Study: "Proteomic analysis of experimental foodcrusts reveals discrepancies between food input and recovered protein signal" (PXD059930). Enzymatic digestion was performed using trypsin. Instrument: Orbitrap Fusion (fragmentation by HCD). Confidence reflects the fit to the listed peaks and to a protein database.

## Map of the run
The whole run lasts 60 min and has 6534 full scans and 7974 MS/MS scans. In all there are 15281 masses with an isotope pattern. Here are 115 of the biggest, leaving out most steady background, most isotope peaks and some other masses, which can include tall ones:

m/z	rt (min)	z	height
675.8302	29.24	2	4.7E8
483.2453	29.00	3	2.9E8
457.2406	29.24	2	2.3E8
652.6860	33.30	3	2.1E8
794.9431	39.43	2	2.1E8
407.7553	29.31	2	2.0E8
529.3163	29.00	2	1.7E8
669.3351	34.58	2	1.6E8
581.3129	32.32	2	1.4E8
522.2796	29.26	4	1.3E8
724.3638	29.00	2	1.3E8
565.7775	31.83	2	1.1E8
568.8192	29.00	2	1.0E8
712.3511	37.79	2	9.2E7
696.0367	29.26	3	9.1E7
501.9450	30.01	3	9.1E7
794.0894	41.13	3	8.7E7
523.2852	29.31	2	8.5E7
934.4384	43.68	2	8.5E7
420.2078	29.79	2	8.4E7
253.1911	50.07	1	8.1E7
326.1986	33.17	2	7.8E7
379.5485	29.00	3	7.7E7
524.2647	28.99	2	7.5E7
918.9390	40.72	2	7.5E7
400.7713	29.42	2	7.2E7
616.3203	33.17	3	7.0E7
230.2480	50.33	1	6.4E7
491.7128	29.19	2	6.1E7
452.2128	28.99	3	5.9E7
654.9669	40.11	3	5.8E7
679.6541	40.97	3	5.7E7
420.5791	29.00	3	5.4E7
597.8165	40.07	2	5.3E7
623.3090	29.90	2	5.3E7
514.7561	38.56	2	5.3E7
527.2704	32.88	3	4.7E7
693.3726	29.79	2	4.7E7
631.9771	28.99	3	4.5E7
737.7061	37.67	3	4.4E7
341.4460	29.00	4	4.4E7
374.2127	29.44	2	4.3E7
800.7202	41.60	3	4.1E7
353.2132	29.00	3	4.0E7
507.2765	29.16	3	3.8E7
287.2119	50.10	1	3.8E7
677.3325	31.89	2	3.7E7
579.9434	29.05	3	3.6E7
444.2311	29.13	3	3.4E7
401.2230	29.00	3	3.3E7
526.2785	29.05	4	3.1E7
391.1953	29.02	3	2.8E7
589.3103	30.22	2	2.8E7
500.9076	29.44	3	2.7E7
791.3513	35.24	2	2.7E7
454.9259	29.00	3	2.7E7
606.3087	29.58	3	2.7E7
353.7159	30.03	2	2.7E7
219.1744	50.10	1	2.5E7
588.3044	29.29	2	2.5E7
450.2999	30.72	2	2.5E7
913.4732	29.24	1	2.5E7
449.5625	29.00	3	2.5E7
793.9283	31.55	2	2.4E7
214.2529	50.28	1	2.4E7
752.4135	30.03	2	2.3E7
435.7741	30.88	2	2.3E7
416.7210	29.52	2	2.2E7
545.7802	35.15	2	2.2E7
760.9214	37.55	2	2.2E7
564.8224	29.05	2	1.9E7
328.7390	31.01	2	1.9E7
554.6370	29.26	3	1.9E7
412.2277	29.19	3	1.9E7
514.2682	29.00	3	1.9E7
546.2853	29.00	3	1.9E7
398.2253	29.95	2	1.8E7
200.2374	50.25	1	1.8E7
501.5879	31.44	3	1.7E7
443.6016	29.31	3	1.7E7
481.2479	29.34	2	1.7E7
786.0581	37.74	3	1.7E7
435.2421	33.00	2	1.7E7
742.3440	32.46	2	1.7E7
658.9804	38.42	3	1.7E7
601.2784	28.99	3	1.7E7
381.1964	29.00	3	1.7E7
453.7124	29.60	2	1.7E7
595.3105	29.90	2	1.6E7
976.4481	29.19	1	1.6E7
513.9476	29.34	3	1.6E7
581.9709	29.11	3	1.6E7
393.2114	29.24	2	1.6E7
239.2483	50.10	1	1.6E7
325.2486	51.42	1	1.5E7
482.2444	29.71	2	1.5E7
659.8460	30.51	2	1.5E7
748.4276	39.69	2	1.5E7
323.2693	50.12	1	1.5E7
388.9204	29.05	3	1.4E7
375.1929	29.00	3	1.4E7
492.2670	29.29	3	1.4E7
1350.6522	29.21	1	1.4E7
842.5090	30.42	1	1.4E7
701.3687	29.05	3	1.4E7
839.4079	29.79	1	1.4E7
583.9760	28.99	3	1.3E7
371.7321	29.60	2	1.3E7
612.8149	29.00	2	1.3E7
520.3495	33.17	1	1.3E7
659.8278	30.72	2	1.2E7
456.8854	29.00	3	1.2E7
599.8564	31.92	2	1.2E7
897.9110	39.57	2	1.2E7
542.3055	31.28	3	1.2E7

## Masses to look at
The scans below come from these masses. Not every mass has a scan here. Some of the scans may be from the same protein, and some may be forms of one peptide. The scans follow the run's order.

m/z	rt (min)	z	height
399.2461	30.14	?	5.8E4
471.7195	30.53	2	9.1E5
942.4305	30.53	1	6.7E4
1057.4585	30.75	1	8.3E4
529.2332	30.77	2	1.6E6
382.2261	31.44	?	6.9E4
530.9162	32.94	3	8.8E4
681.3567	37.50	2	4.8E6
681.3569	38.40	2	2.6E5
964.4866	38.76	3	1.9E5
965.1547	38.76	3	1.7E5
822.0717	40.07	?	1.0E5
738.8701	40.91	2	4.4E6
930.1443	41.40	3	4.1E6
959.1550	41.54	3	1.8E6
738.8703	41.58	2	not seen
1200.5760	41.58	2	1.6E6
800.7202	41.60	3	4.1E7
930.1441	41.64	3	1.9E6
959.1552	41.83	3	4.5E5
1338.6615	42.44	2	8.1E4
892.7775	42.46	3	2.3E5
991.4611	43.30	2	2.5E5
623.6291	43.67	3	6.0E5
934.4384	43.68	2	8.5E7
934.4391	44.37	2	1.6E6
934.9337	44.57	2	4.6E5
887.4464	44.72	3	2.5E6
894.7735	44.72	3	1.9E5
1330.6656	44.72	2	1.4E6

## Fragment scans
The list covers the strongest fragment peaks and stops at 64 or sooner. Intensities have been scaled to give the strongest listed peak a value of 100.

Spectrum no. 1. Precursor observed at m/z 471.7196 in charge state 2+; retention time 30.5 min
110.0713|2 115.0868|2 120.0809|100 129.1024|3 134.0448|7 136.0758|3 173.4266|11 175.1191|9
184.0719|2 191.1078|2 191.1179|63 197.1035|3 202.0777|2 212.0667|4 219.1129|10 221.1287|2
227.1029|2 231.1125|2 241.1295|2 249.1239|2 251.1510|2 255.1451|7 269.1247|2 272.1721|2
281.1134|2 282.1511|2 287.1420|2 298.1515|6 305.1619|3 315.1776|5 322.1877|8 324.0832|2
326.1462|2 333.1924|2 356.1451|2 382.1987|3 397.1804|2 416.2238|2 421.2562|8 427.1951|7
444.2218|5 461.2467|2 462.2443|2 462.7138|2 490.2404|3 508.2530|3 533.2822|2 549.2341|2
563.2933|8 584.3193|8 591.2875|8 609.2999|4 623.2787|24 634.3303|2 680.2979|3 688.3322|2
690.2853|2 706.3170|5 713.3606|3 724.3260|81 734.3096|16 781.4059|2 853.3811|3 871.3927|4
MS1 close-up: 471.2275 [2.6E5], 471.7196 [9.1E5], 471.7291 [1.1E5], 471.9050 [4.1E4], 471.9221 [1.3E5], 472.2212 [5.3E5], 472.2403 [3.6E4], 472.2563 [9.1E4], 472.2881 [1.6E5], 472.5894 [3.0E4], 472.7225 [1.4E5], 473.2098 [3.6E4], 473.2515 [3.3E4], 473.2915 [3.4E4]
Interpreted peaks:
m/z 120.0809: F immonium
m/z 134.0448: y1
m/z 191.1179: a2
m/z 219.1129: b2
m/z 221.1287: FT-CO internal
m/z 231.1125: FT-H2O internal
m/z 249.1239: FT internal
m/z 281.1134: y2
m/z 315.1776: TGR internal
m/z 427.1951: y7-H2O²⁺
m/z 444.2218: TGRE internal
m/z 462.2443: FTGR internal
m/z 462.7138: prec-H2O²⁺
m/z 490.2404: GREF internal
m/z 533.2822: b5
m/z 549.2341: y4-NH3
m/z 623.2787: y5
m/z 706.3170: y6-H2O
m/z 724.3260: y6
m/z 853.3811: y7-H2O
m/z 871.3927: y7
Peptide: AFTGREFD
Match confidence: 0.99
Next best: n/a
From: Calcium-transporting ATPase (atp2a1l, A0A1S3NFL1, Salmo salar)

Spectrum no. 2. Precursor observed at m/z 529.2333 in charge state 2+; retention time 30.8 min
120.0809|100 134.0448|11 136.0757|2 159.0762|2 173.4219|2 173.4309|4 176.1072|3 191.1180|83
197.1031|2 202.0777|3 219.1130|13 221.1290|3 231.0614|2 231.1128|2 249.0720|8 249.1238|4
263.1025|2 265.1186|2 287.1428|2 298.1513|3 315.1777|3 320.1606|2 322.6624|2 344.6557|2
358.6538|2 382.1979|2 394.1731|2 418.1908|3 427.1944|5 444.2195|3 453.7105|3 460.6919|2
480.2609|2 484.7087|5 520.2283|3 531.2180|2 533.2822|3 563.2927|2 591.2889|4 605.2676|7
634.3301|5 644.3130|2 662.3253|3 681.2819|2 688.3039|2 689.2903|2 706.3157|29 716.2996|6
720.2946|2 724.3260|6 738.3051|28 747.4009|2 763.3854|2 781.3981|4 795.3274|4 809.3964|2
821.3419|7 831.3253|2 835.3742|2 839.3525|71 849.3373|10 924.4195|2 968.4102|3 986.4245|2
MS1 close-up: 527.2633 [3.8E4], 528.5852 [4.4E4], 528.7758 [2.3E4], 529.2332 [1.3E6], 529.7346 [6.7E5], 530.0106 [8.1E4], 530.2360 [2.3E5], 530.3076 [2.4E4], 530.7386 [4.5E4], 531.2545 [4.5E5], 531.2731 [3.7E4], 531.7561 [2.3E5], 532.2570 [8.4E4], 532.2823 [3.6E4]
Against scan 1, this peptide measures about 115.03 Da heavier. Recurring here: scan 1's b2, b5 and y1. Moved by the same mass: that scan's y5 to 738.3051 (y6 here), y6 to 839.3525 (y7 here), y7 to 986.4245 (y8 here).
Interpreted peaks:
m/z 120.0809: F immonium
m/z 134.0448: y1
m/z 159.0762: TG internal
m/z 191.1180: a2
m/z 219.1130: b2
m/z 221.1290: FT-CO internal
m/z 231.0614: y2-H2O
m/z 231.1128: FT-H2O internal
m/z 249.0720: y2
m/z 249.1238: FT internal
m/z 263.1025: FD internal
m/z 315.1777: TGR internal
m/z 320.1606: b3
m/z 322.6624: b6-H2O²⁺
m/z 444.2195: TGRE internal
m/z 453.7105: b8-H2O²⁺
m/z 484.7087: y8-H2O²⁺
m/z 520.2283: prec-H2O²⁺
m/z 533.2822: b5
m/z 634.3301: a6
m/z 644.3130: b6-H2O
m/z 662.3253: b6
m/z 681.2819: y5
m/z 720.2946: y6-H2O
m/z 738.3051: y6
m/z 781.3981: a7
m/z 809.3964: b7
m/z 821.3419: y7-H2O
m/z 839.3525: y7
m/z 924.4195: b8
m/z 968.4102: y8-H2O
m/z 986.4245: y8
Peptide: AFTGREFDD
Match confidence: 0.99
Next best: n/a
From: Calcium-transporting ATPase (atp2a1l, A0A1S3NFL1, Salmo salar)

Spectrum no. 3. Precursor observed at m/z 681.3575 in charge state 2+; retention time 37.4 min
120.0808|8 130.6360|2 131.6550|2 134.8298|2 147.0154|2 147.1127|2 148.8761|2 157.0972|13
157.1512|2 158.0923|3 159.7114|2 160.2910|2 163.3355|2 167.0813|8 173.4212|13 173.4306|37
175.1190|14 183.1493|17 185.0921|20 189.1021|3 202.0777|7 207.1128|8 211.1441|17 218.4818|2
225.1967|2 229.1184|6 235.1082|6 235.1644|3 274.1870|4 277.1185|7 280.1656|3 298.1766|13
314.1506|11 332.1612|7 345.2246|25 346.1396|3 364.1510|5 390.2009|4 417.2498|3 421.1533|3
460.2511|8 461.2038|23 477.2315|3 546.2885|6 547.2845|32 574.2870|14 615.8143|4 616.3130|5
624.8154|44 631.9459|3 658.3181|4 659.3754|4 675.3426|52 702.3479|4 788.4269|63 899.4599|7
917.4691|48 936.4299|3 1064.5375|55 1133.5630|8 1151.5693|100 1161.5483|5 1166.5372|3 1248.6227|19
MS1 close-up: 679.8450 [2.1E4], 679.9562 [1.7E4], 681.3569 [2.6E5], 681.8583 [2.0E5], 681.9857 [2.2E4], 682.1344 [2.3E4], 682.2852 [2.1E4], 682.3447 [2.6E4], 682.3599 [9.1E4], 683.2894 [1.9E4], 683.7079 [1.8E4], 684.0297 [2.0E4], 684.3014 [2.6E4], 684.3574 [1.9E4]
Interpreted peaks:
m/z 120.0808: F immonium
m/z 157.0972: PS-CO internal
m/z 158.0923: y1-NH3
m/z 167.0813: PS-H2O internal
m/z 175.1190: y1
m/z 183.1493: a2
m/z 185.0921: PS internal
m/z 207.1128: SF-CO internal
m/z 211.1441: b2
m/z 235.1082: SF internal
m/z 274.1870: y2
m/z 277.1185: FE internal
m/z 280.1656: b3-H2O
m/z 298.1766: b3
m/z 314.1506: PSF-H2O internal
m/z 332.1612: PSF internal
m/z 345.2246: y3
m/z 346.1396: SFE-H2O internal
m/z 364.1510: SFE internal
m/z 390.2009: FEL internal
m/z 460.2511: y4
m/z 461.2038: PSFE internal
m/z 477.2315: SFEL internal
m/z 546.2885: a5
m/z 547.2845: y5
m/z 574.2870: b5
m/z 615.8143: y11-H2O²⁺
m/z 616.3130: y11-H2O²⁺+i
m/z 624.8154: y11²⁺
m/z 658.3181: y6-NH3
m/z 675.3426: y6
m/z 702.3479: PSFELQ internal
m/z 788.4269: y7
m/z 899.4599: y8-H2O
m/z 917.4691: y8
m/z 1064.5375: y9
m/z 1133.5630: y10-H2O
m/z 1151.5693: y10
m/z 1248.6227: y11
Peptide: LPSFELQSDAVR
Match confidence: 0.99
Next best: n/a
From: Calcium-transporting ATPase (atp2a1l, A0A1S3NFL1, Salmo salar)

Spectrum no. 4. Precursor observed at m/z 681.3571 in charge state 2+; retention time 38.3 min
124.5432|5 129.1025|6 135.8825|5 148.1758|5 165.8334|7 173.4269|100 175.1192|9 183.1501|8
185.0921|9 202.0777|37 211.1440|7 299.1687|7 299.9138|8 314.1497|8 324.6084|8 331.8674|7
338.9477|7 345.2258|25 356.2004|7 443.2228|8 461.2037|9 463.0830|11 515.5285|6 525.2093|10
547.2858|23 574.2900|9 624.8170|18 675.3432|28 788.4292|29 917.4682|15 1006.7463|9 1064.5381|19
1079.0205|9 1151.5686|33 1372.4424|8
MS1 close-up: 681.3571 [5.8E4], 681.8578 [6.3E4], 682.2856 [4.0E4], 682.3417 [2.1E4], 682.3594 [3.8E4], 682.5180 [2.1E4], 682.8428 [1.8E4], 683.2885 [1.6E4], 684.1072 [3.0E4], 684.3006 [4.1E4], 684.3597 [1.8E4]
Same precursor as scan 3. Shared peaks include scan 3's y3, y5, y6, y7, y8, y9, y10 and y11²⁺.
Interpreted peaks:
m/z 175.1192: y1
m/z 183.1501: a2
m/z 185.0921: PS internal
m/z 211.1440: b2
m/z 345.2258: y3
m/z 443.2228: y4-NH3
m/z 461.2037: PSFE internal
m/z 547.2858: y5
m/z 574.2900: b5
m/z 624.8170: y11²⁺
m/z 675.3432: y6
m/z 788.4292: y7
m/z 917.4682: y8
m/z 1064.5381: y9
m/z 1151.5686: y10
Peptide: LPSFELQSDAVR
Match confidence: 0.99
Next best: n/a
From: Calcium-transporting ATPase (atp2a1l, A0A1S3NFL1, Salmo salar)

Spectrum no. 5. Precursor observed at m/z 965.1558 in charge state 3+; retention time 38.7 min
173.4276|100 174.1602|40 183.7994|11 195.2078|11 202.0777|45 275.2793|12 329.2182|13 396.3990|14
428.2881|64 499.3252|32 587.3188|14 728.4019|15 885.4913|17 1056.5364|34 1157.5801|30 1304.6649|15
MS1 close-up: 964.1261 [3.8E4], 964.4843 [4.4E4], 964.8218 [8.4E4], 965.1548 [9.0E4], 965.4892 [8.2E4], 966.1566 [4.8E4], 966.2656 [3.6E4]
Interpreted peaks:
m/z 329.2182: b3
m/z 428.2881: b4
m/z 499.3252: y5
m/z 587.3188: b11²⁺
m/z 728.4019: y7
m/z 1056.5364: y11
m/z 1157.5801: y12
Peptide: SKIVGFLQGQDEITAM(ox)TGDGVNDAPALK selected as M+2
Match confidence: 0.90
Next best: n/a
From: Calcium-transporting ATPase (atp2a1l, A0A1S3NFL1, Salmo salar)

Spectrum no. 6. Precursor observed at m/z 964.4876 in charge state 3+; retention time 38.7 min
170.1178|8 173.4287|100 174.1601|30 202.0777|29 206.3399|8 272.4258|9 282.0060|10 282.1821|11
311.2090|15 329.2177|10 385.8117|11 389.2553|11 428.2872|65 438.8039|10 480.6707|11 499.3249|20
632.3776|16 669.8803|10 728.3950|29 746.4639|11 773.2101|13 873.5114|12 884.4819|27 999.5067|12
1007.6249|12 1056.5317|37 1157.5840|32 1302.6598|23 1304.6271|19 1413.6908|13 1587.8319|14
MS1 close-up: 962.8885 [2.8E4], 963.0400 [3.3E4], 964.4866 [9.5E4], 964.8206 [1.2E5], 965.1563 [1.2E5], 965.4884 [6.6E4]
Interpreted peaks:
m/z 282.1821: PAL internal
m/z 311.2090: b3-H2O
m/z 329.2177: b3
m/z 428.2872: b4
m/z 499.3249: y5
m/z 632.3776: b6
m/z 728.3950: y7
m/z 873.5114: b8
m/z 884.4819: y9
m/z 999.5067: y10
m/z 1056.5317: y11
m/z 1157.5840: y12
m/z 1302.6598: b12
m/z 1304.6271: y13
m/z 1587.8319: b15
Peptide: SKIVGFLQGQDEITAM(ox)TGDGVNDAPALK
Match confidence: 0.90
Next best: n/a
From: Calcium-transporting ATPase (atp2a1l, A0A1S3NFL1, Salmo salar)

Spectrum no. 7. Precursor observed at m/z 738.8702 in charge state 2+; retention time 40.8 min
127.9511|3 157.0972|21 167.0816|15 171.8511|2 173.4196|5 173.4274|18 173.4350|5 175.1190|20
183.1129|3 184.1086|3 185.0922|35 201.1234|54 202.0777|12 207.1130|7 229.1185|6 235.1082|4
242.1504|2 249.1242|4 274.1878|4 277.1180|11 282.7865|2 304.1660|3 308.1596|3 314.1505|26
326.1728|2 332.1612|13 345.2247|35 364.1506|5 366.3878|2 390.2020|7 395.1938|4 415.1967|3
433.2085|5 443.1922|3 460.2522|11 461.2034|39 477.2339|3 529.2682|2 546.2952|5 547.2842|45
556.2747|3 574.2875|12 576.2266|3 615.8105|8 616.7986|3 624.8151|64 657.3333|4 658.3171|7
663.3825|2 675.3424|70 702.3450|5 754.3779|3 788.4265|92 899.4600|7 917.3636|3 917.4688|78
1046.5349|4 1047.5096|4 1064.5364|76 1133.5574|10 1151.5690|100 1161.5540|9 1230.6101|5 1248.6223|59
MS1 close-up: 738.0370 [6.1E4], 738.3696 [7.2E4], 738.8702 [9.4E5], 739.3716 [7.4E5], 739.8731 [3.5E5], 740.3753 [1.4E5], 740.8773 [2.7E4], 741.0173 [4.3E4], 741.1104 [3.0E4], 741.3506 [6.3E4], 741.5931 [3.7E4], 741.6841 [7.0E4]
Relative to scan 3, this peptide measures about 115.03 Da heavier. Shared peaks include that scan's y5, y6, y7, y8, y9, y10, y11 and y11²⁺. Moved by the same mass: scan 3's b2 to 326.1728 (b3 here).
Interpreted peaks:
m/z 157.0972: PS-CO internal
m/z 167.0816: PS-H2O internal
m/z 175.1190: y1
m/z 185.0922: PS internal
m/z 201.1234: a2
m/z 207.1130: SF-CO internal
m/z 229.1185: b2
m/z 235.1082: SF internal
m/z 242.1504: LQ internal
m/z 249.1242: FE-CO internal
m/z 274.1878: y2
m/z 277.1180: FE internal
m/z 308.1596: b3-H2O
m/z 314.1505: PSF-H2O internal
m/z 326.1728: b3
m/z 332.1612: PSF internal
m/z 345.2247: y3
m/z 364.1506: SFE internal
m/z 390.2020: FEL internal
m/z 395.1938: b4-H2O
m/z 460.2522: y4
m/z 461.2034: PSFE internal
m/z 477.2339: SFEL internal
m/z 529.2682: y5-H2O
m/z 547.2842: y5
m/z 574.2875: PSFEL internal
m/z 615.8105: y11-H2O²⁺
m/z 624.8151: y11²⁺
m/z 657.3333: y6-H2O
m/z 658.3171: y6-NH3
m/z 675.3424: y6
m/z 702.3450: PSFELQ internal
m/z 788.4265: y7
m/z 899.4600: y8-H2O
m/z 917.4688: y8
m/z 1046.5349: y9-H2O
m/z 1047.5096: y9-NH3
m/z 1064.5364: y9
m/z 1133.5574: y10-H2O
m/z 1151.5690: y10
m/z 1230.6101: y11-H2O
m/z 1248.6223: y11
Peptide: DLPSFELQSDAVR
Match confidence: 0.99
Next best: n/a
From: Calcium-transporting ATPase (atp2a1l, A0A1S3NFL1, Salmo salar)

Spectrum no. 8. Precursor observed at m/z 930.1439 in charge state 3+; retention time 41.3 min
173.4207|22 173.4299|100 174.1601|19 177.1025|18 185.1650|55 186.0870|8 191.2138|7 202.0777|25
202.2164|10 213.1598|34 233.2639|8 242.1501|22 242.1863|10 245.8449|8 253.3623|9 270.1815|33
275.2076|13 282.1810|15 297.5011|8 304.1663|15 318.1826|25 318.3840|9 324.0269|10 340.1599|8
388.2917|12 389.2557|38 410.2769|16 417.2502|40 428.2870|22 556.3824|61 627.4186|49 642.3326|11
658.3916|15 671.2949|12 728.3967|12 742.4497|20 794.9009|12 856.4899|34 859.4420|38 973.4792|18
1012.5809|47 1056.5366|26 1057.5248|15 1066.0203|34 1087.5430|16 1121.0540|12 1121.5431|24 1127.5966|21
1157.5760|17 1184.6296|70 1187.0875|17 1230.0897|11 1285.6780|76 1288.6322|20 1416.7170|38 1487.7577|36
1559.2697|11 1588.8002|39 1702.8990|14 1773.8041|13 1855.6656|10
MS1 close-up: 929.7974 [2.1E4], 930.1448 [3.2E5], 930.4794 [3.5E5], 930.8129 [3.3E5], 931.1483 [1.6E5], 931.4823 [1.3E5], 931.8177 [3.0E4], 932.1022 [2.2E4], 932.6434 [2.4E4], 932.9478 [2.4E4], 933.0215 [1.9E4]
Interpreted peaks:
m/z 185.1650: a2
m/z 186.0870: QG internal
m/z 213.1598: b2
m/z 242.1501: LQ internal
m/z 242.1863: a3
m/z 270.1815: b3
m/z 275.2076: y2
m/z 282.1810: PAL internal
m/z 304.1663: VGF internal
m/z 318.1826: GFL internal
m/z 388.2917: y3
m/z 389.2557: a4
m/z 410.2769: PALK internal
m/z 417.2502: b4
m/z 556.3824: y5
m/z 627.4186: y6
m/z 658.3916: b6
m/z 742.4497: y7
m/z 794.9009: y16²⁺
m/z 856.4899: y8
m/z 973.4792: y19²⁺
m/z 1012.5809: y10
m/z 1066.0203: y21²⁺
m/z 1087.5430: b10
m/z 1121.0540: y22-H2O²⁺
m/z 1121.5431: y22-NH3²⁺
m/z 1127.5966: y11
m/z 1184.6296: y12
m/z 1285.6780: y13
m/z 1288.6322: y25²⁺
m/z 1416.7170: y14
m/z 1487.7577: y15
m/z 1588.8002: y16
Peptide: IVGFLQGQDEITAMTGDGVNDAPALKK
Match confidence: 0.99
Next best: n/a
From: Calcium-transporting ATPase (atp2a1l, A0A1S3NFL1, Salmo salar)

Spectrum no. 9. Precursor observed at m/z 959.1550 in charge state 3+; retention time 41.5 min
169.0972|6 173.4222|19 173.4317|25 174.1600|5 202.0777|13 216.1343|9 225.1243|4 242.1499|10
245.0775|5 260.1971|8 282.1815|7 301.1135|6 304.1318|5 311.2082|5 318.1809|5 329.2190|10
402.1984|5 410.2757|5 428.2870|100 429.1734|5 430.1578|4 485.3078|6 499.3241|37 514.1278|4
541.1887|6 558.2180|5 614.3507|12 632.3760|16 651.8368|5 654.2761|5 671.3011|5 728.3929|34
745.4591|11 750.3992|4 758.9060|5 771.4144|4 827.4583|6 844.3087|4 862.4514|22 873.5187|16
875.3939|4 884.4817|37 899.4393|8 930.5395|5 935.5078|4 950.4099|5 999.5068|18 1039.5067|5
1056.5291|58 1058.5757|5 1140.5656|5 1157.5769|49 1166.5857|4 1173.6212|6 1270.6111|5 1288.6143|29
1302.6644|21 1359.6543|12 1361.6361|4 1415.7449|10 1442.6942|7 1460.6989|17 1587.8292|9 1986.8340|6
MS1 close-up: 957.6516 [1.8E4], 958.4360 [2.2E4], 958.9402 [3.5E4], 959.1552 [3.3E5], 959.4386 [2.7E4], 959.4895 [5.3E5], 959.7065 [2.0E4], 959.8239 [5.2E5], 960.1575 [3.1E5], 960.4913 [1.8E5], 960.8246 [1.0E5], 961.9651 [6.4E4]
Against scan 6, this peptide measures about 16.00 Da lighter. The peaks in common include scan 6's b12, b15, y5, y7, y9, y10, y11 and y12. Moved by the same mass: that scan's y13 to 1288.6143.
Interpreted peaks:
m/z 169.0972: AP internal
m/z 216.1343: b2
m/z 242.1499: LQ internal
m/z 245.0775: DE internal
m/z 260.1971: y2
m/z 282.1815: PAL internal
m/z 301.1135: GQD internal
m/z 304.1318: TAM internal
m/z 311.2082: b3-H2O
m/z 318.1809: GFL internal
m/z 329.2190: b3
m/z 410.2757: b4-H2O
m/z 428.2870: b4
m/z 429.1734: QGQD internal
m/z 430.1578: GQDE internal
m/z 485.3078: b5
m/z 499.3241: y5
m/z 614.3507: y6
m/z 632.3760: b6
m/z 651.8368: b12²⁺
m/z 728.3929: y7
m/z 745.4591: b7
m/z 758.9060: b14²⁺
m/z 827.4583: y8
m/z 873.5187: b8
m/z 884.4817: y9
m/z 930.5395: b9
m/z 999.5068: y10
m/z 1039.5067: y11-NH3
m/z 1056.5291: y11
m/z 1157.5769: y12
m/z 1173.6212: b11
m/z 1270.6111: y13-H2O
m/z 1288.6143: y13
m/z 1302.6644: b12
m/z 1359.6543: y14
m/z 1415.7449: b13
m/z 1442.6942: y15-H2O
m/z 1460.6989: y15
m/z 1587.8292: b15
Peptide: SKIVGFLQGQDEITAMTGDGVNDAPALK
Match confidence: 0.99
Next best: n/a
From: Calcium-transporting ATPase (atp2a1l, A0A1S3NFL1, Salmo salar)

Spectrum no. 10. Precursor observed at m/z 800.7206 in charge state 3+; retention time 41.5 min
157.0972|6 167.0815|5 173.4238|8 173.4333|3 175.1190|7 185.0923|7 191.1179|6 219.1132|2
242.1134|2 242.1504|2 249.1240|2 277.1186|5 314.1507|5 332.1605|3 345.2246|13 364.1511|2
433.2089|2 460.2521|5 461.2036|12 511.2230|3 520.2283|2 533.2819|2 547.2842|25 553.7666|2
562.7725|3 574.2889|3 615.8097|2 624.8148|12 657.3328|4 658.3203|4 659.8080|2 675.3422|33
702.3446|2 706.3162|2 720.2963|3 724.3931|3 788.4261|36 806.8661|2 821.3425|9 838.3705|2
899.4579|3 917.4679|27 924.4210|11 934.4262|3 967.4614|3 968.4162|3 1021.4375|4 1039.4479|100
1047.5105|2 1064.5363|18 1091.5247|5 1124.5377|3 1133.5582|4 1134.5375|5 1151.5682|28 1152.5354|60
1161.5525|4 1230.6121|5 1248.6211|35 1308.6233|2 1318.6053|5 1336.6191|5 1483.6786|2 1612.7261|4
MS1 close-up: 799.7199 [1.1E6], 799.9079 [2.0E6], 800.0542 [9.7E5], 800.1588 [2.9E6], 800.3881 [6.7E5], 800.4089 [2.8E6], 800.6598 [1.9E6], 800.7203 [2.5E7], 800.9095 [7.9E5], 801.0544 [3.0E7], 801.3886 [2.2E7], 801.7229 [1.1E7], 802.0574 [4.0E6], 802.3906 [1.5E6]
Compared with scan 7, the neutral mass is about 923.41 Da heavier. Recurring here: that scan's y5, y6, y7, y8, y9, y10, y11 and y11²⁺. Moved by the same mass: scan 7's b2 to 1152.5354 (b10 here).
Interpreted peaks:
m/z 157.0972: PS-CO internal
m/z 167.0815: PS-H2O internal
m/z 175.1190: y1
m/z 185.0923: PS internal
m/z 191.1179: a2
m/z 219.1132: b2
m/z 242.1504: LQ internal
m/z 249.1240: FT internal
m/z 277.1186: EF internal
m/z 314.1507: PSF-H2O internal
m/z 332.1605: PSF internal
m/z 345.2246: y3
m/z 364.1511: SFE internal
m/z 460.2521: y4
m/z 461.2036: PSFE internal
m/z 511.2230: b9-H2O²⁺
m/z 520.2283: b9²⁺
m/z 533.2819: b5
m/z 547.2842: y5
m/z 574.2889: PSFEL internal
m/z 615.8097: y11-H2O²⁺
m/z 624.8148: y11²⁺
m/z 657.3328: y6-H2O
m/z 658.3203: y6-NH3
m/z 659.8080: b12-H2O²⁺
m/z 675.3422: y6
m/z 702.3446: PSFELQ internal
m/z 788.4261: y7
m/z 806.8661: b14²⁺
m/z 899.4579: y8-H2O
m/z 917.4679: y8
m/z 924.4210: b8
m/z 1021.4375: b9-H2O
m/z 1039.4479: b9
m/z 1047.5105: y9-NH3
m/z 1064.5363: y9
m/z 1091.5247: y19²⁺
m/z 1124.5377: a10
m/z 1133.5582: y10-H2O
m/z 1151.5682: y10
m/z 1152.5354: b10
m/z 1230.6121: y11-H2O
m/z 1248.6211: y11
m/z 1308.6233: a12
m/z 1318.6053: b12-H2O
m/z 1336.6191: b12
m/z 1483.6786: b13
m/z 1612.7261: b14
Peptide: AFTGREFDDLPSFELQSDAVR
Match confidence: 0.99
Next best: n/a
From: Calcium-transporting ATPase (atp2a1l, A0A1S3NFL1, Salmo salar)

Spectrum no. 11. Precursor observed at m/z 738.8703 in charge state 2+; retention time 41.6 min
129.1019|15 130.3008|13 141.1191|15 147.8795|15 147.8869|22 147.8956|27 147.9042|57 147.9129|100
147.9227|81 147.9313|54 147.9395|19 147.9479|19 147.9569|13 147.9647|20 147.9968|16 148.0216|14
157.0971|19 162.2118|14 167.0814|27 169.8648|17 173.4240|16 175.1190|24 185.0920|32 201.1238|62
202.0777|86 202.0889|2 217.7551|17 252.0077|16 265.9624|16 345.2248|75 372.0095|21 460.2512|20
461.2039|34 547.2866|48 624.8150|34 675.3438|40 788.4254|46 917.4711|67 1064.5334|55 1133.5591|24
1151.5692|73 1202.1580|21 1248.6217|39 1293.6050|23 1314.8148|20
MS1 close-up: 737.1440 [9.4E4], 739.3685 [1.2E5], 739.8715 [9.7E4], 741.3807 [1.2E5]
The same precursor as scan 7. The peaks in common include scan 7's y5, y6, y7, y8, y9, y10, y11 and y11²⁺.
Interpreted peaks:
m/z 157.0971: PS-CO internal
m/z 167.0814: PS-H2O internal
m/z 175.1190: y1
m/z 185.0920: PS internal
m/z 201.1238: a2
m/z 345.2248: y3
m/z 460.2512: y4
m/z 461.2039: PSFE internal
m/z 547.2866: y5
m/z 624.8150: y11²⁺
m/z 675.3438: y6
m/z 788.4254: y7
m/z 917.4711: y8
m/z 1064.5334: y9
m/z 1133.5591: y10-H2O
m/z 1151.5692: y10
m/z 1248.6217: y11
Peptide: DLPSFELQSDAVR
Match confidence: 0.99
Next best: n/a
From: Calcium-transporting ATPase (atp2a1l, A0A1S3NFL1, Salmo salar)

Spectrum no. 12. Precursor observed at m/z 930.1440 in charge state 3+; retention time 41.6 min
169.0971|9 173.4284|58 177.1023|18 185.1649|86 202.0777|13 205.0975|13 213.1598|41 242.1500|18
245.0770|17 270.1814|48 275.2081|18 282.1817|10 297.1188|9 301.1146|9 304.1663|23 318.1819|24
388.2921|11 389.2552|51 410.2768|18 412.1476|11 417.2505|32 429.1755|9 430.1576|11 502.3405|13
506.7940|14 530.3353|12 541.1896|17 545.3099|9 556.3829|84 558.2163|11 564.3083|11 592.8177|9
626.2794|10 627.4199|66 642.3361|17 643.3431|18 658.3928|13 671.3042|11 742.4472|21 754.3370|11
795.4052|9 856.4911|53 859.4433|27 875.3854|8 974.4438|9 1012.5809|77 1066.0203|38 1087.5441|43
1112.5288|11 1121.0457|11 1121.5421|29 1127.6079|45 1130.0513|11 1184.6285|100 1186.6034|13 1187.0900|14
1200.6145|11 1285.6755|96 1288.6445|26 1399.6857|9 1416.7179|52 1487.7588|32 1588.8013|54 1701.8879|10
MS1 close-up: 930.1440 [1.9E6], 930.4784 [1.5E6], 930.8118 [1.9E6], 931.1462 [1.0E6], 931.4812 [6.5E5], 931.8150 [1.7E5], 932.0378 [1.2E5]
Same precursor as scan 8 and at about the same time. Shared peaks include that scan's y11, y12, y13, y14, y15, y16, y21²⁺ and y25²⁺.
Interpreted peaks:
m/z 169.0971: AP internal
m/z 177.1023: GF-CO internal
m/z 185.1649: a2
m/z 205.0975: GF internal
m/z 213.1598: b2
m/z 242.1500: LQ internal
m/z 245.0770: DE internal
m/z 270.1814: b3
m/z 275.2081: y2
m/z 282.1817: PAL internal
m/z 301.1146: GQD internal
m/z 304.1663: VGF internal
m/z 318.1819: GFL internal
m/z 388.2921: y3
m/z 389.2552: a4
m/z 410.2768: PALK internal
m/z 417.2505: b4
m/z 429.1755: QGQD internal
m/z 430.1576: GQDE internal
m/z 502.3405: a5
m/z 506.7940: y10²⁺
m/z 530.3353: b5
m/z 556.3829: y5
m/z 564.3083: y11²⁺
m/z 592.8177: y12²⁺
m/z 627.4199: y6
m/z 643.3431: y13²⁺
m/z 658.3928: b6
m/z 742.4472: y7
m/z 856.4911: y8
m/z 1012.5809: y10
m/z 1066.0203: y21²⁺
m/z 1087.5441: b10
m/z 1121.0457: y22-H2O²⁺
m/z 1121.5421: y22-NH3²⁺
m/z 1127.6079: y11
m/z 1130.0513: y22²⁺
m/z 1184.6285: y12
m/z 1186.6034: y23²⁺
m/z 1285.6755: y13
m/z 1288.6445: y25²⁺
m/z 1399.6857: y14-NH3
m/z 1416.7179: y14
m/z 1487.7588: y15
m/z 1588.8013: y16
m/z 1701.8879: y17
Peptide: IVGFLQGQDEITAMTGDGVNDAPALKK
Match confidence: 0.99
Next best: n/a
From: Calcium-transporting ATPase (atp2a1l, A0A1S3NFL1, Salmo salar)

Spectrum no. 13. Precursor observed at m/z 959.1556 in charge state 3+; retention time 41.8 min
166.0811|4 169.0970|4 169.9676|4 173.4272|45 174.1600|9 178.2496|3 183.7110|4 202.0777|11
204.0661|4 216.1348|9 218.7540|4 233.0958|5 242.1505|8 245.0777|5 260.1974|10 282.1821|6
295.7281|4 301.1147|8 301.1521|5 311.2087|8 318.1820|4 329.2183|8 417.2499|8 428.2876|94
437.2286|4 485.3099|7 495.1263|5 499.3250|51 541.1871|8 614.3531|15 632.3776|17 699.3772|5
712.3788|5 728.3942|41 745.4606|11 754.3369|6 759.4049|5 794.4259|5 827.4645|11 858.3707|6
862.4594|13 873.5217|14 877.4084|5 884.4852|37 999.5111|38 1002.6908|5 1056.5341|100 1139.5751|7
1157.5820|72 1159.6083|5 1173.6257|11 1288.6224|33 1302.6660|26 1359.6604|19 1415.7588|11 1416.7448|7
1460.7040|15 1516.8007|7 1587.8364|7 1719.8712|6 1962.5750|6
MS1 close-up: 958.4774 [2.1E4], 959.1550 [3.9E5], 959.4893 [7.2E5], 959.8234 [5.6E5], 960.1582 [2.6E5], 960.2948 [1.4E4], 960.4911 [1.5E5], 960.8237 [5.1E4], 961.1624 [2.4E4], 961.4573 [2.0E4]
Same precursor as scan 9 and at about the same time. Recurring here: scan 9's y8, y9, y10, y11, y12, y13, y14 and y15.
Interpreted peaks:
m/z 169.0970: AP internal
m/z 216.1348: b2
m/z 233.0958: MT internal
m/z 242.1505: LQ internal
m/z 245.0777: DE internal
m/z 260.1974: y2
m/z 282.1821: PAL internal
m/z 301.1147: GQD internal
m/z 311.2087: b3-H2O
m/z 318.1820: GFL internal
m/z 329.2183: b3
m/z 417.2499: IVGF internal
m/z 428.2876: b4
m/z 485.3099: b5
m/z 499.3250: y5
m/z 614.3531: y6
m/z 632.3776: b6
m/z 699.3772: b13-H2O²⁺
m/z 728.3942: y7
m/z 745.4606: b7
m/z 794.4259: b15²⁺
m/z 827.4645: y8
m/z 873.5217: b8
m/z 884.4852: y9
m/z 999.5111: y10
m/z 1056.5341: y11
m/z 1139.5751: y12-H2O
m/z 1157.5820: y12
m/z 1173.6257: b11
m/z 1288.6224: y13
m/z 1302.6660: b12
m/z 1359.6604: y14
m/z 1415.7588: b13
m/z 1460.7040: y15
m/z 1516.8007: b14
m/z 1587.8364: b15
Peptide: SKIVGFLQGQDEITAMTGDGVNDAPALK
Match confidence: 0.99
Next best: n/a
From: Calcium-transporting ATPase (atp2a1l, A0A1S3NFL1, Salmo salar)

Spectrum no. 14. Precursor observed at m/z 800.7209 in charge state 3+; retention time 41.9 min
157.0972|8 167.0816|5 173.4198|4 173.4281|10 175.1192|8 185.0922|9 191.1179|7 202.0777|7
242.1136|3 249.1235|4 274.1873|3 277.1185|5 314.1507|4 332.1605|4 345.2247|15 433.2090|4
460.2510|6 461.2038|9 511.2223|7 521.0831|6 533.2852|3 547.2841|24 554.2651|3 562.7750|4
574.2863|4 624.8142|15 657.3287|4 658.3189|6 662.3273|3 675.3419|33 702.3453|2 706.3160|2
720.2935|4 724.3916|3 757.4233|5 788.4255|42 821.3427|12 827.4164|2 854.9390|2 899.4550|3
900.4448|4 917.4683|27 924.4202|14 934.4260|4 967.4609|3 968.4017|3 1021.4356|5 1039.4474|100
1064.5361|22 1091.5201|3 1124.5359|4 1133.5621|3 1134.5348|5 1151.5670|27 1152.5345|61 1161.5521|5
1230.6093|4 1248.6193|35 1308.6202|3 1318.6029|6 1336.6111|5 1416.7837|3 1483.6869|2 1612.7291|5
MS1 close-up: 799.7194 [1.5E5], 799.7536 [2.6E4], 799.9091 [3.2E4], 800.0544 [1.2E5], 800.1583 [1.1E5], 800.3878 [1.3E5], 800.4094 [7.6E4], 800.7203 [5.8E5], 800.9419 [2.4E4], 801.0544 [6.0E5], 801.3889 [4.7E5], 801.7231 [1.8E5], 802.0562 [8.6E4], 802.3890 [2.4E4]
Same precursor as scan 10 and at about the same time. Recurring here: scan 10's y6, y7, y8, y9, y10, y11, y11²⁺ and y19²⁺.
Interpreted peaks:
m/z 157.0972: PS-CO internal
m/z 167.0816: PS-H2O internal
m/z 175.1192: y1
m/z 185.0922: PS internal
m/z 191.1179: a2
m/z 249.1235: FT internal
m/z 274.1873: y2
m/z 277.1185: EF internal
m/z 314.1507: PSF-H2O internal
m/z 332.1605: PSF internal
m/z 345.2247: y3
m/z 460.2510: y4
m/z 461.2038: PSFE internal
m/z 511.2223: b9-H2O²⁺
m/z 533.2852: b5
m/z 547.2841: y5
m/z 574.2863: PSFEL internal
m/z 624.8142: y11²⁺
m/z 657.3287: y6-H2O
m/z 658.3189: y6-NH3
m/z 662.3273: b6
m/z 675.3419: y6
m/z 702.3453: PSFELQ internal
m/z 788.4255: y7
m/z 899.4550: y8-H2O
m/z 900.4448: y8-NH3
m/z 917.4683: y8
m/z 924.4202: b8
m/z 1021.4356: b9-H2O
m/z 1039.4474: b9
m/z 1064.5361: y9
m/z 1091.5201: y19²⁺
m/z 1124.5359: a10
m/z 1133.5621: y10-H2O
m/z 1151.5670: y10
m/z 1152.5345: b10
m/z 1230.6093: y11-H2O
m/z 1248.6193: y11
m/z 1308.6202: a12
m/z 1318.6029: b12-H2O
m/z 1336.6111: b12
m/z 1483.6869: b13
m/z 1612.7291: b14
Peptide: AFTGREFDDLPSFELQSDAVR
Match confidence: 0.99
Next best: n/a
From: Calcium-transporting ATPase (atp2a1l, A0A1S3NFL1, Salmo salar)

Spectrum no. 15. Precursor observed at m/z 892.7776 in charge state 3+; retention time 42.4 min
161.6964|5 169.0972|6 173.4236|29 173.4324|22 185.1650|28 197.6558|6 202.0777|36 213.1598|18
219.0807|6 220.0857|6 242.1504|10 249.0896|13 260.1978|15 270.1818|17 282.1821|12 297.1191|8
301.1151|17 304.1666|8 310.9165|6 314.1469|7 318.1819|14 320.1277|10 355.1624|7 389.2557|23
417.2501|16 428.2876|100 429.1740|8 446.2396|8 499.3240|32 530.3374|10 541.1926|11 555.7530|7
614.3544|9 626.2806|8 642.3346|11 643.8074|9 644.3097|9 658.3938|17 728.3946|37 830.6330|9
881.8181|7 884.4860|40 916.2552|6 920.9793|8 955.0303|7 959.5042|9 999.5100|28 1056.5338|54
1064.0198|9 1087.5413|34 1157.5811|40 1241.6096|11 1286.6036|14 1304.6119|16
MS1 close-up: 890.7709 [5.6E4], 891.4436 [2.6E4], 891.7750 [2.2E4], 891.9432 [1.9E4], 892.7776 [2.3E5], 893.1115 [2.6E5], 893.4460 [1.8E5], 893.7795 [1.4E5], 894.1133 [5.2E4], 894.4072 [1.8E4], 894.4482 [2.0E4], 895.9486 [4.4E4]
Against scan 6, this peptide measures about 215.13 Da lighter. The peaks in common include scan 6's y5, y7, y9, y10, y11, y12 and y13. Shifted by that mass: that scan's b4 to 213.1598 (b2 here), b6 to 417.2501 (b4 here), b8 to 658.3938 (b6 here), b12 to 1087.5413 (b10 here).
Interpreted peaks:
m/z 169.0972: AP internal
m/z 185.1650: a2
m/z 213.1598: b2
m/z 219.0807: AM(ox) internal
m/z 242.1504: LQ internal
m/z 249.0896: M(ox)T internal
m/z 260.1978: y2
m/z 270.1818: b3
m/z 282.1821: PAL internal
m/z 301.1151: GQD internal
m/z 304.1666: VGF internal
m/z 314.1469: QGQ internal
m/z 318.1819: GFL internal
m/z 320.1277: TAM(ox) internal
m/z 355.1624: DAPA internal
m/z 389.2557: a4
m/z 417.2501: b4
m/z 428.2876: y4
m/z 429.1740: QGQD internal
m/z 446.2396: GFLQ internal
m/z 499.3240: y5
m/z 530.3374: b5
m/z 614.3544: y6
m/z 643.8074: y13-H2O²⁺
m/z 644.3097: y13-H2O²⁺+i
m/z 658.3938: b6
m/z 728.3946: y7
m/z 884.4860: y9
m/z 999.5100: y10
m/z 1056.5338: y11
m/z 1087.5413: b10
m/z 1157.5811: y12
m/z 1286.6036: y13-H2O
m/z 1304.6119: y13
Peptide: IVGFLQGQDEITAM(ox)TGDGVNDAPALK
Match confidence: 0.99
Next best: n/a
From: Calcium-transporting ATPase (atp2a1l, A0A1S3NFL1, Salmo salar)

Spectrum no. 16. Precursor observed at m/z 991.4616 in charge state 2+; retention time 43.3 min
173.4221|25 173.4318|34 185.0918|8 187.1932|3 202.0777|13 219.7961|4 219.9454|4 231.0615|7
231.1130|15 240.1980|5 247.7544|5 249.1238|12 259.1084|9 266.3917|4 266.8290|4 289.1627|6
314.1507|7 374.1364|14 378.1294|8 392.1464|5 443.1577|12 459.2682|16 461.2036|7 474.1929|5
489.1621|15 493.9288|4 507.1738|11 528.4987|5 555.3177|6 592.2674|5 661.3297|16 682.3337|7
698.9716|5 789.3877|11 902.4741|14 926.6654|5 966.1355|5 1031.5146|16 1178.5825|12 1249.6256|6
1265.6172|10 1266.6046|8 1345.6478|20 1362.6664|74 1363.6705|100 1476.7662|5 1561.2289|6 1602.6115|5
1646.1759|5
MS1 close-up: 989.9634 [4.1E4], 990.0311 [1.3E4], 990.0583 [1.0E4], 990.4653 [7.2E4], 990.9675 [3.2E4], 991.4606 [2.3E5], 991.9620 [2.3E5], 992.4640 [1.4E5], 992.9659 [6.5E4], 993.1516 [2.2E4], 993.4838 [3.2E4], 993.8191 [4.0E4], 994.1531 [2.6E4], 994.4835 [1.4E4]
Interpreted peaks:
m/z 185.0918: PS internal
m/z 231.0615: DD internal
m/z 249.1238: a2
m/z 259.1084: b2-H2O
m/z 289.1627: y2
m/z 374.1364: b3-H2O
m/z 378.1294: FDD internal
m/z 392.1464: b3
m/z 459.2682: y4
m/z 461.2036: PSFE internal
m/z 489.1621: b4-H2O
m/z 507.1738: b4
m/z 661.3297: y6
m/z 789.3877: y7
m/z 902.4741: y8
m/z 1031.5146: y9
m/z 1178.5825: y10
m/z 1265.6172: y11
m/z 1345.6478: y12-NH3
m/z 1362.6664: y12
m/z 1363.6705: y12+i
Peptide: EFDDLPSFELQSDAVRN
Match confidence: 0.99
Next best: n/a
From: Calcium-transporting ATPase (atp2a1l, A0A1S3NFL1, Salmo salar)

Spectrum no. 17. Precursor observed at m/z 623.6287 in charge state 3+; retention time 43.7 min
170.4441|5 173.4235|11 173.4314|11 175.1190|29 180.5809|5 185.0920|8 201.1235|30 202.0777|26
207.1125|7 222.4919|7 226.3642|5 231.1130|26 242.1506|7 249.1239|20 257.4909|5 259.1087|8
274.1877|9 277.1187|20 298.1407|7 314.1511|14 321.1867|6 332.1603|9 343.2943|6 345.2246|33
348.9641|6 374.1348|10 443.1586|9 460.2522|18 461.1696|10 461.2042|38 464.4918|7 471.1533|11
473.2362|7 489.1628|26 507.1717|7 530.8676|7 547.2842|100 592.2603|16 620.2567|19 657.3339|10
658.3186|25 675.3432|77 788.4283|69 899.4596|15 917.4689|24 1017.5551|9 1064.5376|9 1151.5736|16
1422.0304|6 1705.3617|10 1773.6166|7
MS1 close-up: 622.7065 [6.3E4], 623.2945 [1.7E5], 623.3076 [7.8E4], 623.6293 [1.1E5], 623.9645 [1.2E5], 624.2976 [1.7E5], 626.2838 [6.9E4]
Interpreted peaks:
m/z 175.1190: y1
m/z 185.0920: PS internal
m/z 242.1506: LQ internal
m/z 249.1239: a2
m/z 259.1087: b2-H2O
m/z 274.1877: y2
m/z 277.1187: b2
m/z 314.1511: PSF-H2O internal
m/z 332.1603: PSF internal
m/z 345.2246: y3
m/z 374.1348: b3-H2O
m/z 460.2522: y4
m/z 461.2042: PSFE internal
m/z 489.1628: b4-H2O
m/z 507.1717: b4
m/z 547.2842: y5
m/z 592.2603: a5
m/z 620.2567: b5
m/z 657.3339: y6-H2O
m/z 658.3186: y6-NH3
m/z 675.3432: y6
m/z 788.4283: y7
m/z 899.4596: y8-H2O
m/z 917.4689: y8
m/z 1064.5376: y9
m/z 1151.5736: y10
Peptide: EFDDLPSFELQSDAVR selected as M+1
Match confidence: 0.99
Next best: n/a
From: Calcium-transporting ATPase (atp2a1l, A0A1S3NFL1, Salmo salar)

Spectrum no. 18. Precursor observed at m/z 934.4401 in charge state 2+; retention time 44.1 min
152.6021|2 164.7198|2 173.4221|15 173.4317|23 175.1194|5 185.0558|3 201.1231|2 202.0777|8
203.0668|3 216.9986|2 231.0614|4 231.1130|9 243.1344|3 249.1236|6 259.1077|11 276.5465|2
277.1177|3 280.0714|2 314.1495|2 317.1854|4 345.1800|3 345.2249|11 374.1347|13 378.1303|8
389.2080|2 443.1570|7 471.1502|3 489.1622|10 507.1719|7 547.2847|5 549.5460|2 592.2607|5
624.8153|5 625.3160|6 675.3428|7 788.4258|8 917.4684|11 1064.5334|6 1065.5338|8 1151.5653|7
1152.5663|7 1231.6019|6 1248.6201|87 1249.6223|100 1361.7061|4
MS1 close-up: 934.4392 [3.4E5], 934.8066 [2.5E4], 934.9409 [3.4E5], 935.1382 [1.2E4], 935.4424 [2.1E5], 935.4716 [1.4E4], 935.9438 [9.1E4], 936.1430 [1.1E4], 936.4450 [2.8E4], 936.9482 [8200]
Against scan 16, this peptide measures about 114.04 Da lighter. Recurring here: that scan's b4. Moved by the same mass: that scan's y2 to 175.1194 (y1 here), y4 to 345.2249 (y3 here), y6 to 547.2847 (y5 here), y7 to 675.3428 (y6 here), y8 to 788.4258 (y7 here).
Interpreted peaks:
m/z 175.1194: y1
m/z 185.0558: SD-H2O internal
m/z 203.0668: SD internal
m/z 231.0614: DD internal
m/z 243.1344: EL internal
m/z 249.1236: a2
m/z 259.1077: b2-H2O
m/z 277.1177: b2
m/z 345.2249: y3
m/z 374.1347: b3-H2O
m/z 378.1303: FDD internal
m/z 489.1622: b4-H2O
m/z 507.1719: b4
m/z 547.2847: y5
m/z 624.8153: y11²⁺
m/z 625.3160: y11²⁺+i
m/z 675.3428: y6
m/z 788.4258: y7
m/z 917.4684: y8
m/z 1064.5334: y9
m/z 1065.5338: y9+i
m/z 1151.5653: y10
m/z 1152.5663: y10+i
m/z 1231.6019: y11-NH3
m/z 1248.6201: y11
m/z 1249.6223: y11+i
m/z 1361.7061: y12
Peptide: EFDDLPSFELQSDAVR
Match confidence: 0.99
Next best: n/a
From: Calcium-transporting ATPase (atp2a1l, A0A1S3NFL1, Salmo salar)

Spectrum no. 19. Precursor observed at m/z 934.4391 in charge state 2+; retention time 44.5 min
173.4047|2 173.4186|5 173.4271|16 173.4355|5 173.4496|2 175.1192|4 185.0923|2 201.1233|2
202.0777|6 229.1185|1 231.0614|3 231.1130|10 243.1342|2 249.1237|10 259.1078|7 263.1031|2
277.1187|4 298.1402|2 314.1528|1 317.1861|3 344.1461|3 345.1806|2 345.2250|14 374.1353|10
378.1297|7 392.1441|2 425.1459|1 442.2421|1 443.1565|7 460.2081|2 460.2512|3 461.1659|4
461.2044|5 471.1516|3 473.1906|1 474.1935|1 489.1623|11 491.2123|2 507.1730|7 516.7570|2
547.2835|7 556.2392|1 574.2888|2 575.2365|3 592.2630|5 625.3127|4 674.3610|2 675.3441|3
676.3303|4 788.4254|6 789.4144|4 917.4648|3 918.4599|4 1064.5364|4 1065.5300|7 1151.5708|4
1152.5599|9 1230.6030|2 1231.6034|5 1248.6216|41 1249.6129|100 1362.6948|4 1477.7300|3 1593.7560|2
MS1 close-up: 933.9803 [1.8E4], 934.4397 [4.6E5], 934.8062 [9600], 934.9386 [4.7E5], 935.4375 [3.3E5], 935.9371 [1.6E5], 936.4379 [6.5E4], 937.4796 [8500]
Same precursor as scan 18 and at about the same time. Recurring here: scan 18's y3, y5, y6, y7, y8, y9, y10 and y11.
Interpreted peaks:
m/z 175.1192: y1
m/z 249.1237: a2
m/z 259.1078: b2-H2O
m/z 277.1187: b2
m/z 344.1461: DDL internal
m/z 345.2250: y3
m/z 374.1353: b3-H2O
m/z 378.1297: FDD internal
m/z 392.1441: b3
m/z 442.2421: y4-H2O
m/z 460.2512: y4
m/z 461.2044: PSFE internal
m/z 489.1623: b4-H2O
m/z 491.2123: FDDL internal
m/z 507.1730: b4
m/z 547.2835: y5
m/z 574.2888: PSFEL internal
m/z 675.3441: y6
m/z 788.4254: y7
m/z 917.4648: y8
m/z 1064.5364: y9
m/z 1151.5708: y10
m/z 1230.6030: y11-H2O
m/z 1231.6034: y11-NH3
m/z 1248.6216: y11
Peptide: EFDDLPSFELQSDAVR
Match confidence: 0.99
Next best: n/a
From: Calcium-transporting ATPase (atp2a1l, A0A1S3NFL1, Salmo salar)

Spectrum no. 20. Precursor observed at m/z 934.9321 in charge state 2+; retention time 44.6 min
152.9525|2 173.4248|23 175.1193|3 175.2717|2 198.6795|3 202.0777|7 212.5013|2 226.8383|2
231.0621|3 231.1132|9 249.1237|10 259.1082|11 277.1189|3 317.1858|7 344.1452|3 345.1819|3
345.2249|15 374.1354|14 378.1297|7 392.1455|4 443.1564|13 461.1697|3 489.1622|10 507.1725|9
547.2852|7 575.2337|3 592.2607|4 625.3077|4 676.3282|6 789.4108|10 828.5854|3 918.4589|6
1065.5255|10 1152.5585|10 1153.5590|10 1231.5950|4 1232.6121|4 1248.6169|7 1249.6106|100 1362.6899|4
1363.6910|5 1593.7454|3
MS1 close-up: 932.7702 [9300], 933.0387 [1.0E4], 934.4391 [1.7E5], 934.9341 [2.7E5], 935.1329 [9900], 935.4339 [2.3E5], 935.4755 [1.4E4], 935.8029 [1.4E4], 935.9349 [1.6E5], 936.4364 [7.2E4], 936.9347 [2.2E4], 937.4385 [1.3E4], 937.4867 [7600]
Compared with scan 18, the neutral mass is about 0.98 Da heavier. Recurring here: scan 18's b2, b4, y1, y3 and y5. Shifted by that mass: scan 18's y6 to 676.3282, y7 to 789.4108, y8 to 918.4589, y9 to 1065.5255, y10 to 1152.5585.
Interpreted peaks:
m/z 175.1193: y1
m/z 231.0621: DD internal
m/z 249.1237: a2
m/z 259.1082: b2-H2O
m/z 277.1189: b2
m/z 344.1452: DDL internal
m/z 345.2249: y3
m/z 374.1354: b3-H2O
m/z 378.1297: FDD internal
m/z 392.1455: b3
m/z 489.1622: b4-H2O
m/z 507.1725: b4
m/z 547.2852: y5
m/z 625.3077: y11²⁺
m/z 676.3282: y6
m/z 789.4108: y7
m/z 918.4589: y8
m/z 1065.5255: y9
m/z 1152.5585: y10
m/z 1153.5590: y10+i
m/z 1231.5950: y11-H2O
m/z 1249.6106: y11
m/z 1362.6899: y12
m/z 1363.6910: y12+i
Peptide: EFDDLPSFELQ(deam)SDAVR
Match confidence: 0.99
Next best: n/a
From: Calcium-transporting ATPase (atp2a1l, A0A1S3NFL1, Salmo salar)

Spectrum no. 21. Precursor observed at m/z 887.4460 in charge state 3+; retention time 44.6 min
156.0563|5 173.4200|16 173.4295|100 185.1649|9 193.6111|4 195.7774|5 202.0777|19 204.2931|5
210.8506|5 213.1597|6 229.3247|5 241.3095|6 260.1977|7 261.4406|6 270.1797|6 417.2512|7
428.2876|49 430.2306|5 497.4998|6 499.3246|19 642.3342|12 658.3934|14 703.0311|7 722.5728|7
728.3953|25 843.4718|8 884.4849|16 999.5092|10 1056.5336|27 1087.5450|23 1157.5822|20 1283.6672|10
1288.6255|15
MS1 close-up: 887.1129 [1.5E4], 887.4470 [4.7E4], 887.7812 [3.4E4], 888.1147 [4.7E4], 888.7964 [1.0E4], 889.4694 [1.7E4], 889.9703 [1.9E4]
Compared with scan 15, the neutral mass is about 15.99 Da lighter. Recurring here: scan 15's y2, y4, y5, y7, y9, y10, y11 and y12. Moved by the same mass: scan 15's y13 to 1288.6255.
Interpreted peaks:
m/z 185.1649: a2
m/z 213.1597: b2
m/z 260.1977: y2
m/z 270.1797: b3
m/z 417.2512: b4
m/z 428.2876: y4
m/z 499.3246: y5
m/z 658.3934: b6
m/z 728.3953: y7
m/z 843.4718: b8
m/z 884.4849: y9
m/z 999.5092: y10
m/z 1056.5336: y11
m/z 1087.5450: b10
m/z 1157.5822: y12
m/z 1283.6672: b12-H2O
m/z 1288.6255: y13
Peptide: IVGFLQGQDEITAMTGDGVNDAPALK
Match confidence: 0.99
Next best: n/a
From: Calcium-transporting ATPase (atp2a1l, A0A1S3NFL1, Salmo salar)

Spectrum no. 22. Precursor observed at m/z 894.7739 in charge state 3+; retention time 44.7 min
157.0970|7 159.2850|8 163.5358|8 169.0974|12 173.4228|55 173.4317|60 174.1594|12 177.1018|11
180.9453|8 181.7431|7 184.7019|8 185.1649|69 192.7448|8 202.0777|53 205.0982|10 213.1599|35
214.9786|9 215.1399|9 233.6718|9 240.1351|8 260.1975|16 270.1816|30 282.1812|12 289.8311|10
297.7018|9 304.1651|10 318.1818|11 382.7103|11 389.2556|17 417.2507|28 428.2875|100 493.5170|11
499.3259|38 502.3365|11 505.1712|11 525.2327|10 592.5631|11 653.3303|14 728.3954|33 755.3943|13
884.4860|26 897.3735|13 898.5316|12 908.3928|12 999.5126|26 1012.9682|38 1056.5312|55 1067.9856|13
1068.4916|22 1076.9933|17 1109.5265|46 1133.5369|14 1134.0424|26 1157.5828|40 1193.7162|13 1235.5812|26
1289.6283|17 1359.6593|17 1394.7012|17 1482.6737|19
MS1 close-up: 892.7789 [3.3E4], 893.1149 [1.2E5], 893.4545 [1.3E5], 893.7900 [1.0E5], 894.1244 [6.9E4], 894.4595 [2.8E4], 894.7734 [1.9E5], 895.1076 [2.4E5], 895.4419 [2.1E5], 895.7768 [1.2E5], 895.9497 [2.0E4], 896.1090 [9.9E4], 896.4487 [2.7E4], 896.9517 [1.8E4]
Relative to scan 21, the neutral mass is about 21.98 Da heavier. The peaks in common include that scan's y2, y4, y5, y7, y9, y10, y11 and y12. Moved by the same mass: scan 21's b10 to 1109.5265.
Interpreted peaks:
m/z 157.0970: VG internal
m/z 169.0974: AP internal
m/z 177.1018: GF-CO internal
m/z 185.1649: a2
m/z 205.0982: GF internal
m/z 213.1599: b2
m/z 215.1399: IT internal
m/z 240.1351: APA internal
m/z 260.1975: y2
m/z 270.1816: b3
m/z 282.1812: PAL internal
m/z 304.1651: VGF internal
m/z 318.1818: GFL internal
m/z 389.2556: a4
m/z 417.2507: b4
m/z 428.2875: y4
m/z 499.3259: y5
m/z 728.3954: y7
m/z 884.4860: y9
m/z 999.5126: y10
m/z 1012.9682: y20²⁺
m/z 1056.5312: y11
m/z 1067.9856: y21-H2O²⁺
m/z 1068.4916: y21-NH3²⁺
m/z 1076.9933: y21²⁺
m/z 1109.5265: b10
m/z 1133.5369: y22²⁺
m/z 1134.0424: y22²⁺+i
m/z 1157.5828: y12
m/z 1235.5812: y24²⁺
m/z 1359.6593: y14
m/z 1394.7012: b13
Peptide: IVGFLQGQDEITAMTGDGVNDAPALK with a sodium ion in place of a proton (+21.982 Da); the site is not settled
Match confidence: 0.90
Next best: n/a
From: Calcium-transporting ATPase (atp2a1l, A0A1S3NFL1, Salmo salar)

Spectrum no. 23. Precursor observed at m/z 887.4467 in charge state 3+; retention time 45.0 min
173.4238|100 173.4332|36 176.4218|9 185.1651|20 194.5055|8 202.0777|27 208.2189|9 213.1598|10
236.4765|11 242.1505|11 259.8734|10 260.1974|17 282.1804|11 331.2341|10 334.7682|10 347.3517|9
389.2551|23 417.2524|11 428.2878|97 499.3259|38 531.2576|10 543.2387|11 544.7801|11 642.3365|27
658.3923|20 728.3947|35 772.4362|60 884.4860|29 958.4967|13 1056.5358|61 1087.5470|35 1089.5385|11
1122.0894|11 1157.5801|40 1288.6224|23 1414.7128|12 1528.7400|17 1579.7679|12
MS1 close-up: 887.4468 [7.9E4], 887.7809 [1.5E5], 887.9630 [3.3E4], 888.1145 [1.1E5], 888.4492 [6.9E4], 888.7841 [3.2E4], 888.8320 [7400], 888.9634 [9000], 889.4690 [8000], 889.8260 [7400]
Same precursor as scan 21 and at about the same time. The peaks in common include that scan's y2, y4, y5, y7, y9, y11, y12 and y13.
Interpreted peaks:
m/z 185.1651: a2
m/z 213.1598: b2
m/z 242.1505: LQ internal
m/z 260.1974: y2
m/z 282.1804: PAL internal
m/z 331.2341: y3
m/z 389.2551: a4
m/z 417.2524: b4
m/z 428.2878: y4
m/z 499.3259: y5
m/z 658.3923: b6
m/z 728.3947: y7
m/z 884.4860: y9
m/z 958.4967: b9
m/z 1056.5358: y11
m/z 1087.5470: b10
m/z 1157.5801: y12
m/z 1288.6224: y13
Peptide: IVGFLQGQDEITAMTGDGVNDAPALK
Match confidence: 0.99
Next best: n/a
From: Calcium-transporting ATPase (atp2a1l, A0A1S3NFL1, Salmo salar)

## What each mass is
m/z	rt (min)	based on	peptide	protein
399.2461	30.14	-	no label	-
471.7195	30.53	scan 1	AFTGREFD	atp2a1l
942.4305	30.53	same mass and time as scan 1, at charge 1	AFTGREFD	atp2a1l
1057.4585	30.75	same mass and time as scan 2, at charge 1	AFTGREFDD	atp2a1l
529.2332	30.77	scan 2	AFTGREFDD	atp2a1l
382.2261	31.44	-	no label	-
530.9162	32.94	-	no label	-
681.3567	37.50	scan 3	LPSFELQSDAVR	atp2a1l
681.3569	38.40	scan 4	LPSFELQSDAVR	atp2a1l
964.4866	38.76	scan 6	SKIVGFLQGQDEITAM(ox)TGDGVNDAPALK	atp2a1l
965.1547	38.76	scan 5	SKIVGFLQGQDEITAM(ox)TGDGVNDAPALK selected as M+2	atp2a1l
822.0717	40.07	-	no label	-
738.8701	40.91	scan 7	DLPSFELQSDAVR	atp2a1l
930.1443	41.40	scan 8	IVGFLQGQDEITAMTGDGVNDAPALKK	atp2a1l
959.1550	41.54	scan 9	SKIVGFLQGQDEITAMTGDGVNDAPALK	atp2a1l
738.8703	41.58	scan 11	DLPSFELQSDAVR	atp2a1l
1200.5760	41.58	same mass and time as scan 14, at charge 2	AFTGREFDDLPSFELQSDAVR	atp2a1l
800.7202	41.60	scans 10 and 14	AFTGREFDDLPSFELQSDAVR	atp2a1l
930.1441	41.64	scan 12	IVGFLQGQDEITAMTGDGVNDAPALKK	atp2a1l
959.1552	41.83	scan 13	SKIVGFLQGQDEITAMTGDGVNDAPALK	atp2a1l
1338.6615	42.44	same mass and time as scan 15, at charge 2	IVGFLQGQDEITAM(ox)TGDGVNDAPALK	atp2a1l
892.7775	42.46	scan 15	IVGFLQGQDEITAM(ox)TGDGVNDAPALK	atp2a1l
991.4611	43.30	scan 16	EFDDLPSFELQSDAVRN	atp2a1l
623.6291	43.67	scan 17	EFDDLPSFELQSDAVR selected as M+1	atp2a1l
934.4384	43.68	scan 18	EFDDLPSFELQSDAVR	atp2a1l
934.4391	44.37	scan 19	EFDDLPSFELQSDAVR	atp2a1l
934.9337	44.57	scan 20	EFDDLPSFELQ(deam)SDAVR	atp2a1l
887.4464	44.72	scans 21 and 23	IVGFLQGQDEITAMTGDGVNDAPALK	atp2a1l
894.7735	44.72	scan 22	IVGFLQGQDEITAMTGDGVNDAPALK + a sodium ion in place of a proton (+21.982 Da) (site open)	atp2a1l
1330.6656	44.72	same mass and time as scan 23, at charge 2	IVGFLQGQDEITAMTGDGVNDAPALK	atp2a1l

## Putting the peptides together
- Scans 1, 2, 3, 4, 5, 6, 7, 8, 9, 10, 11, 12, 13, 14, 15, 16, 17, 18, 19, 20, 21, 22 and 23: 10 peptides of Calcium-transporting ATPase (atp2a1l, A0A1S3NFL1, Salmo salar). These scans cover residues 649-670 and 683-711 of its 993 residues.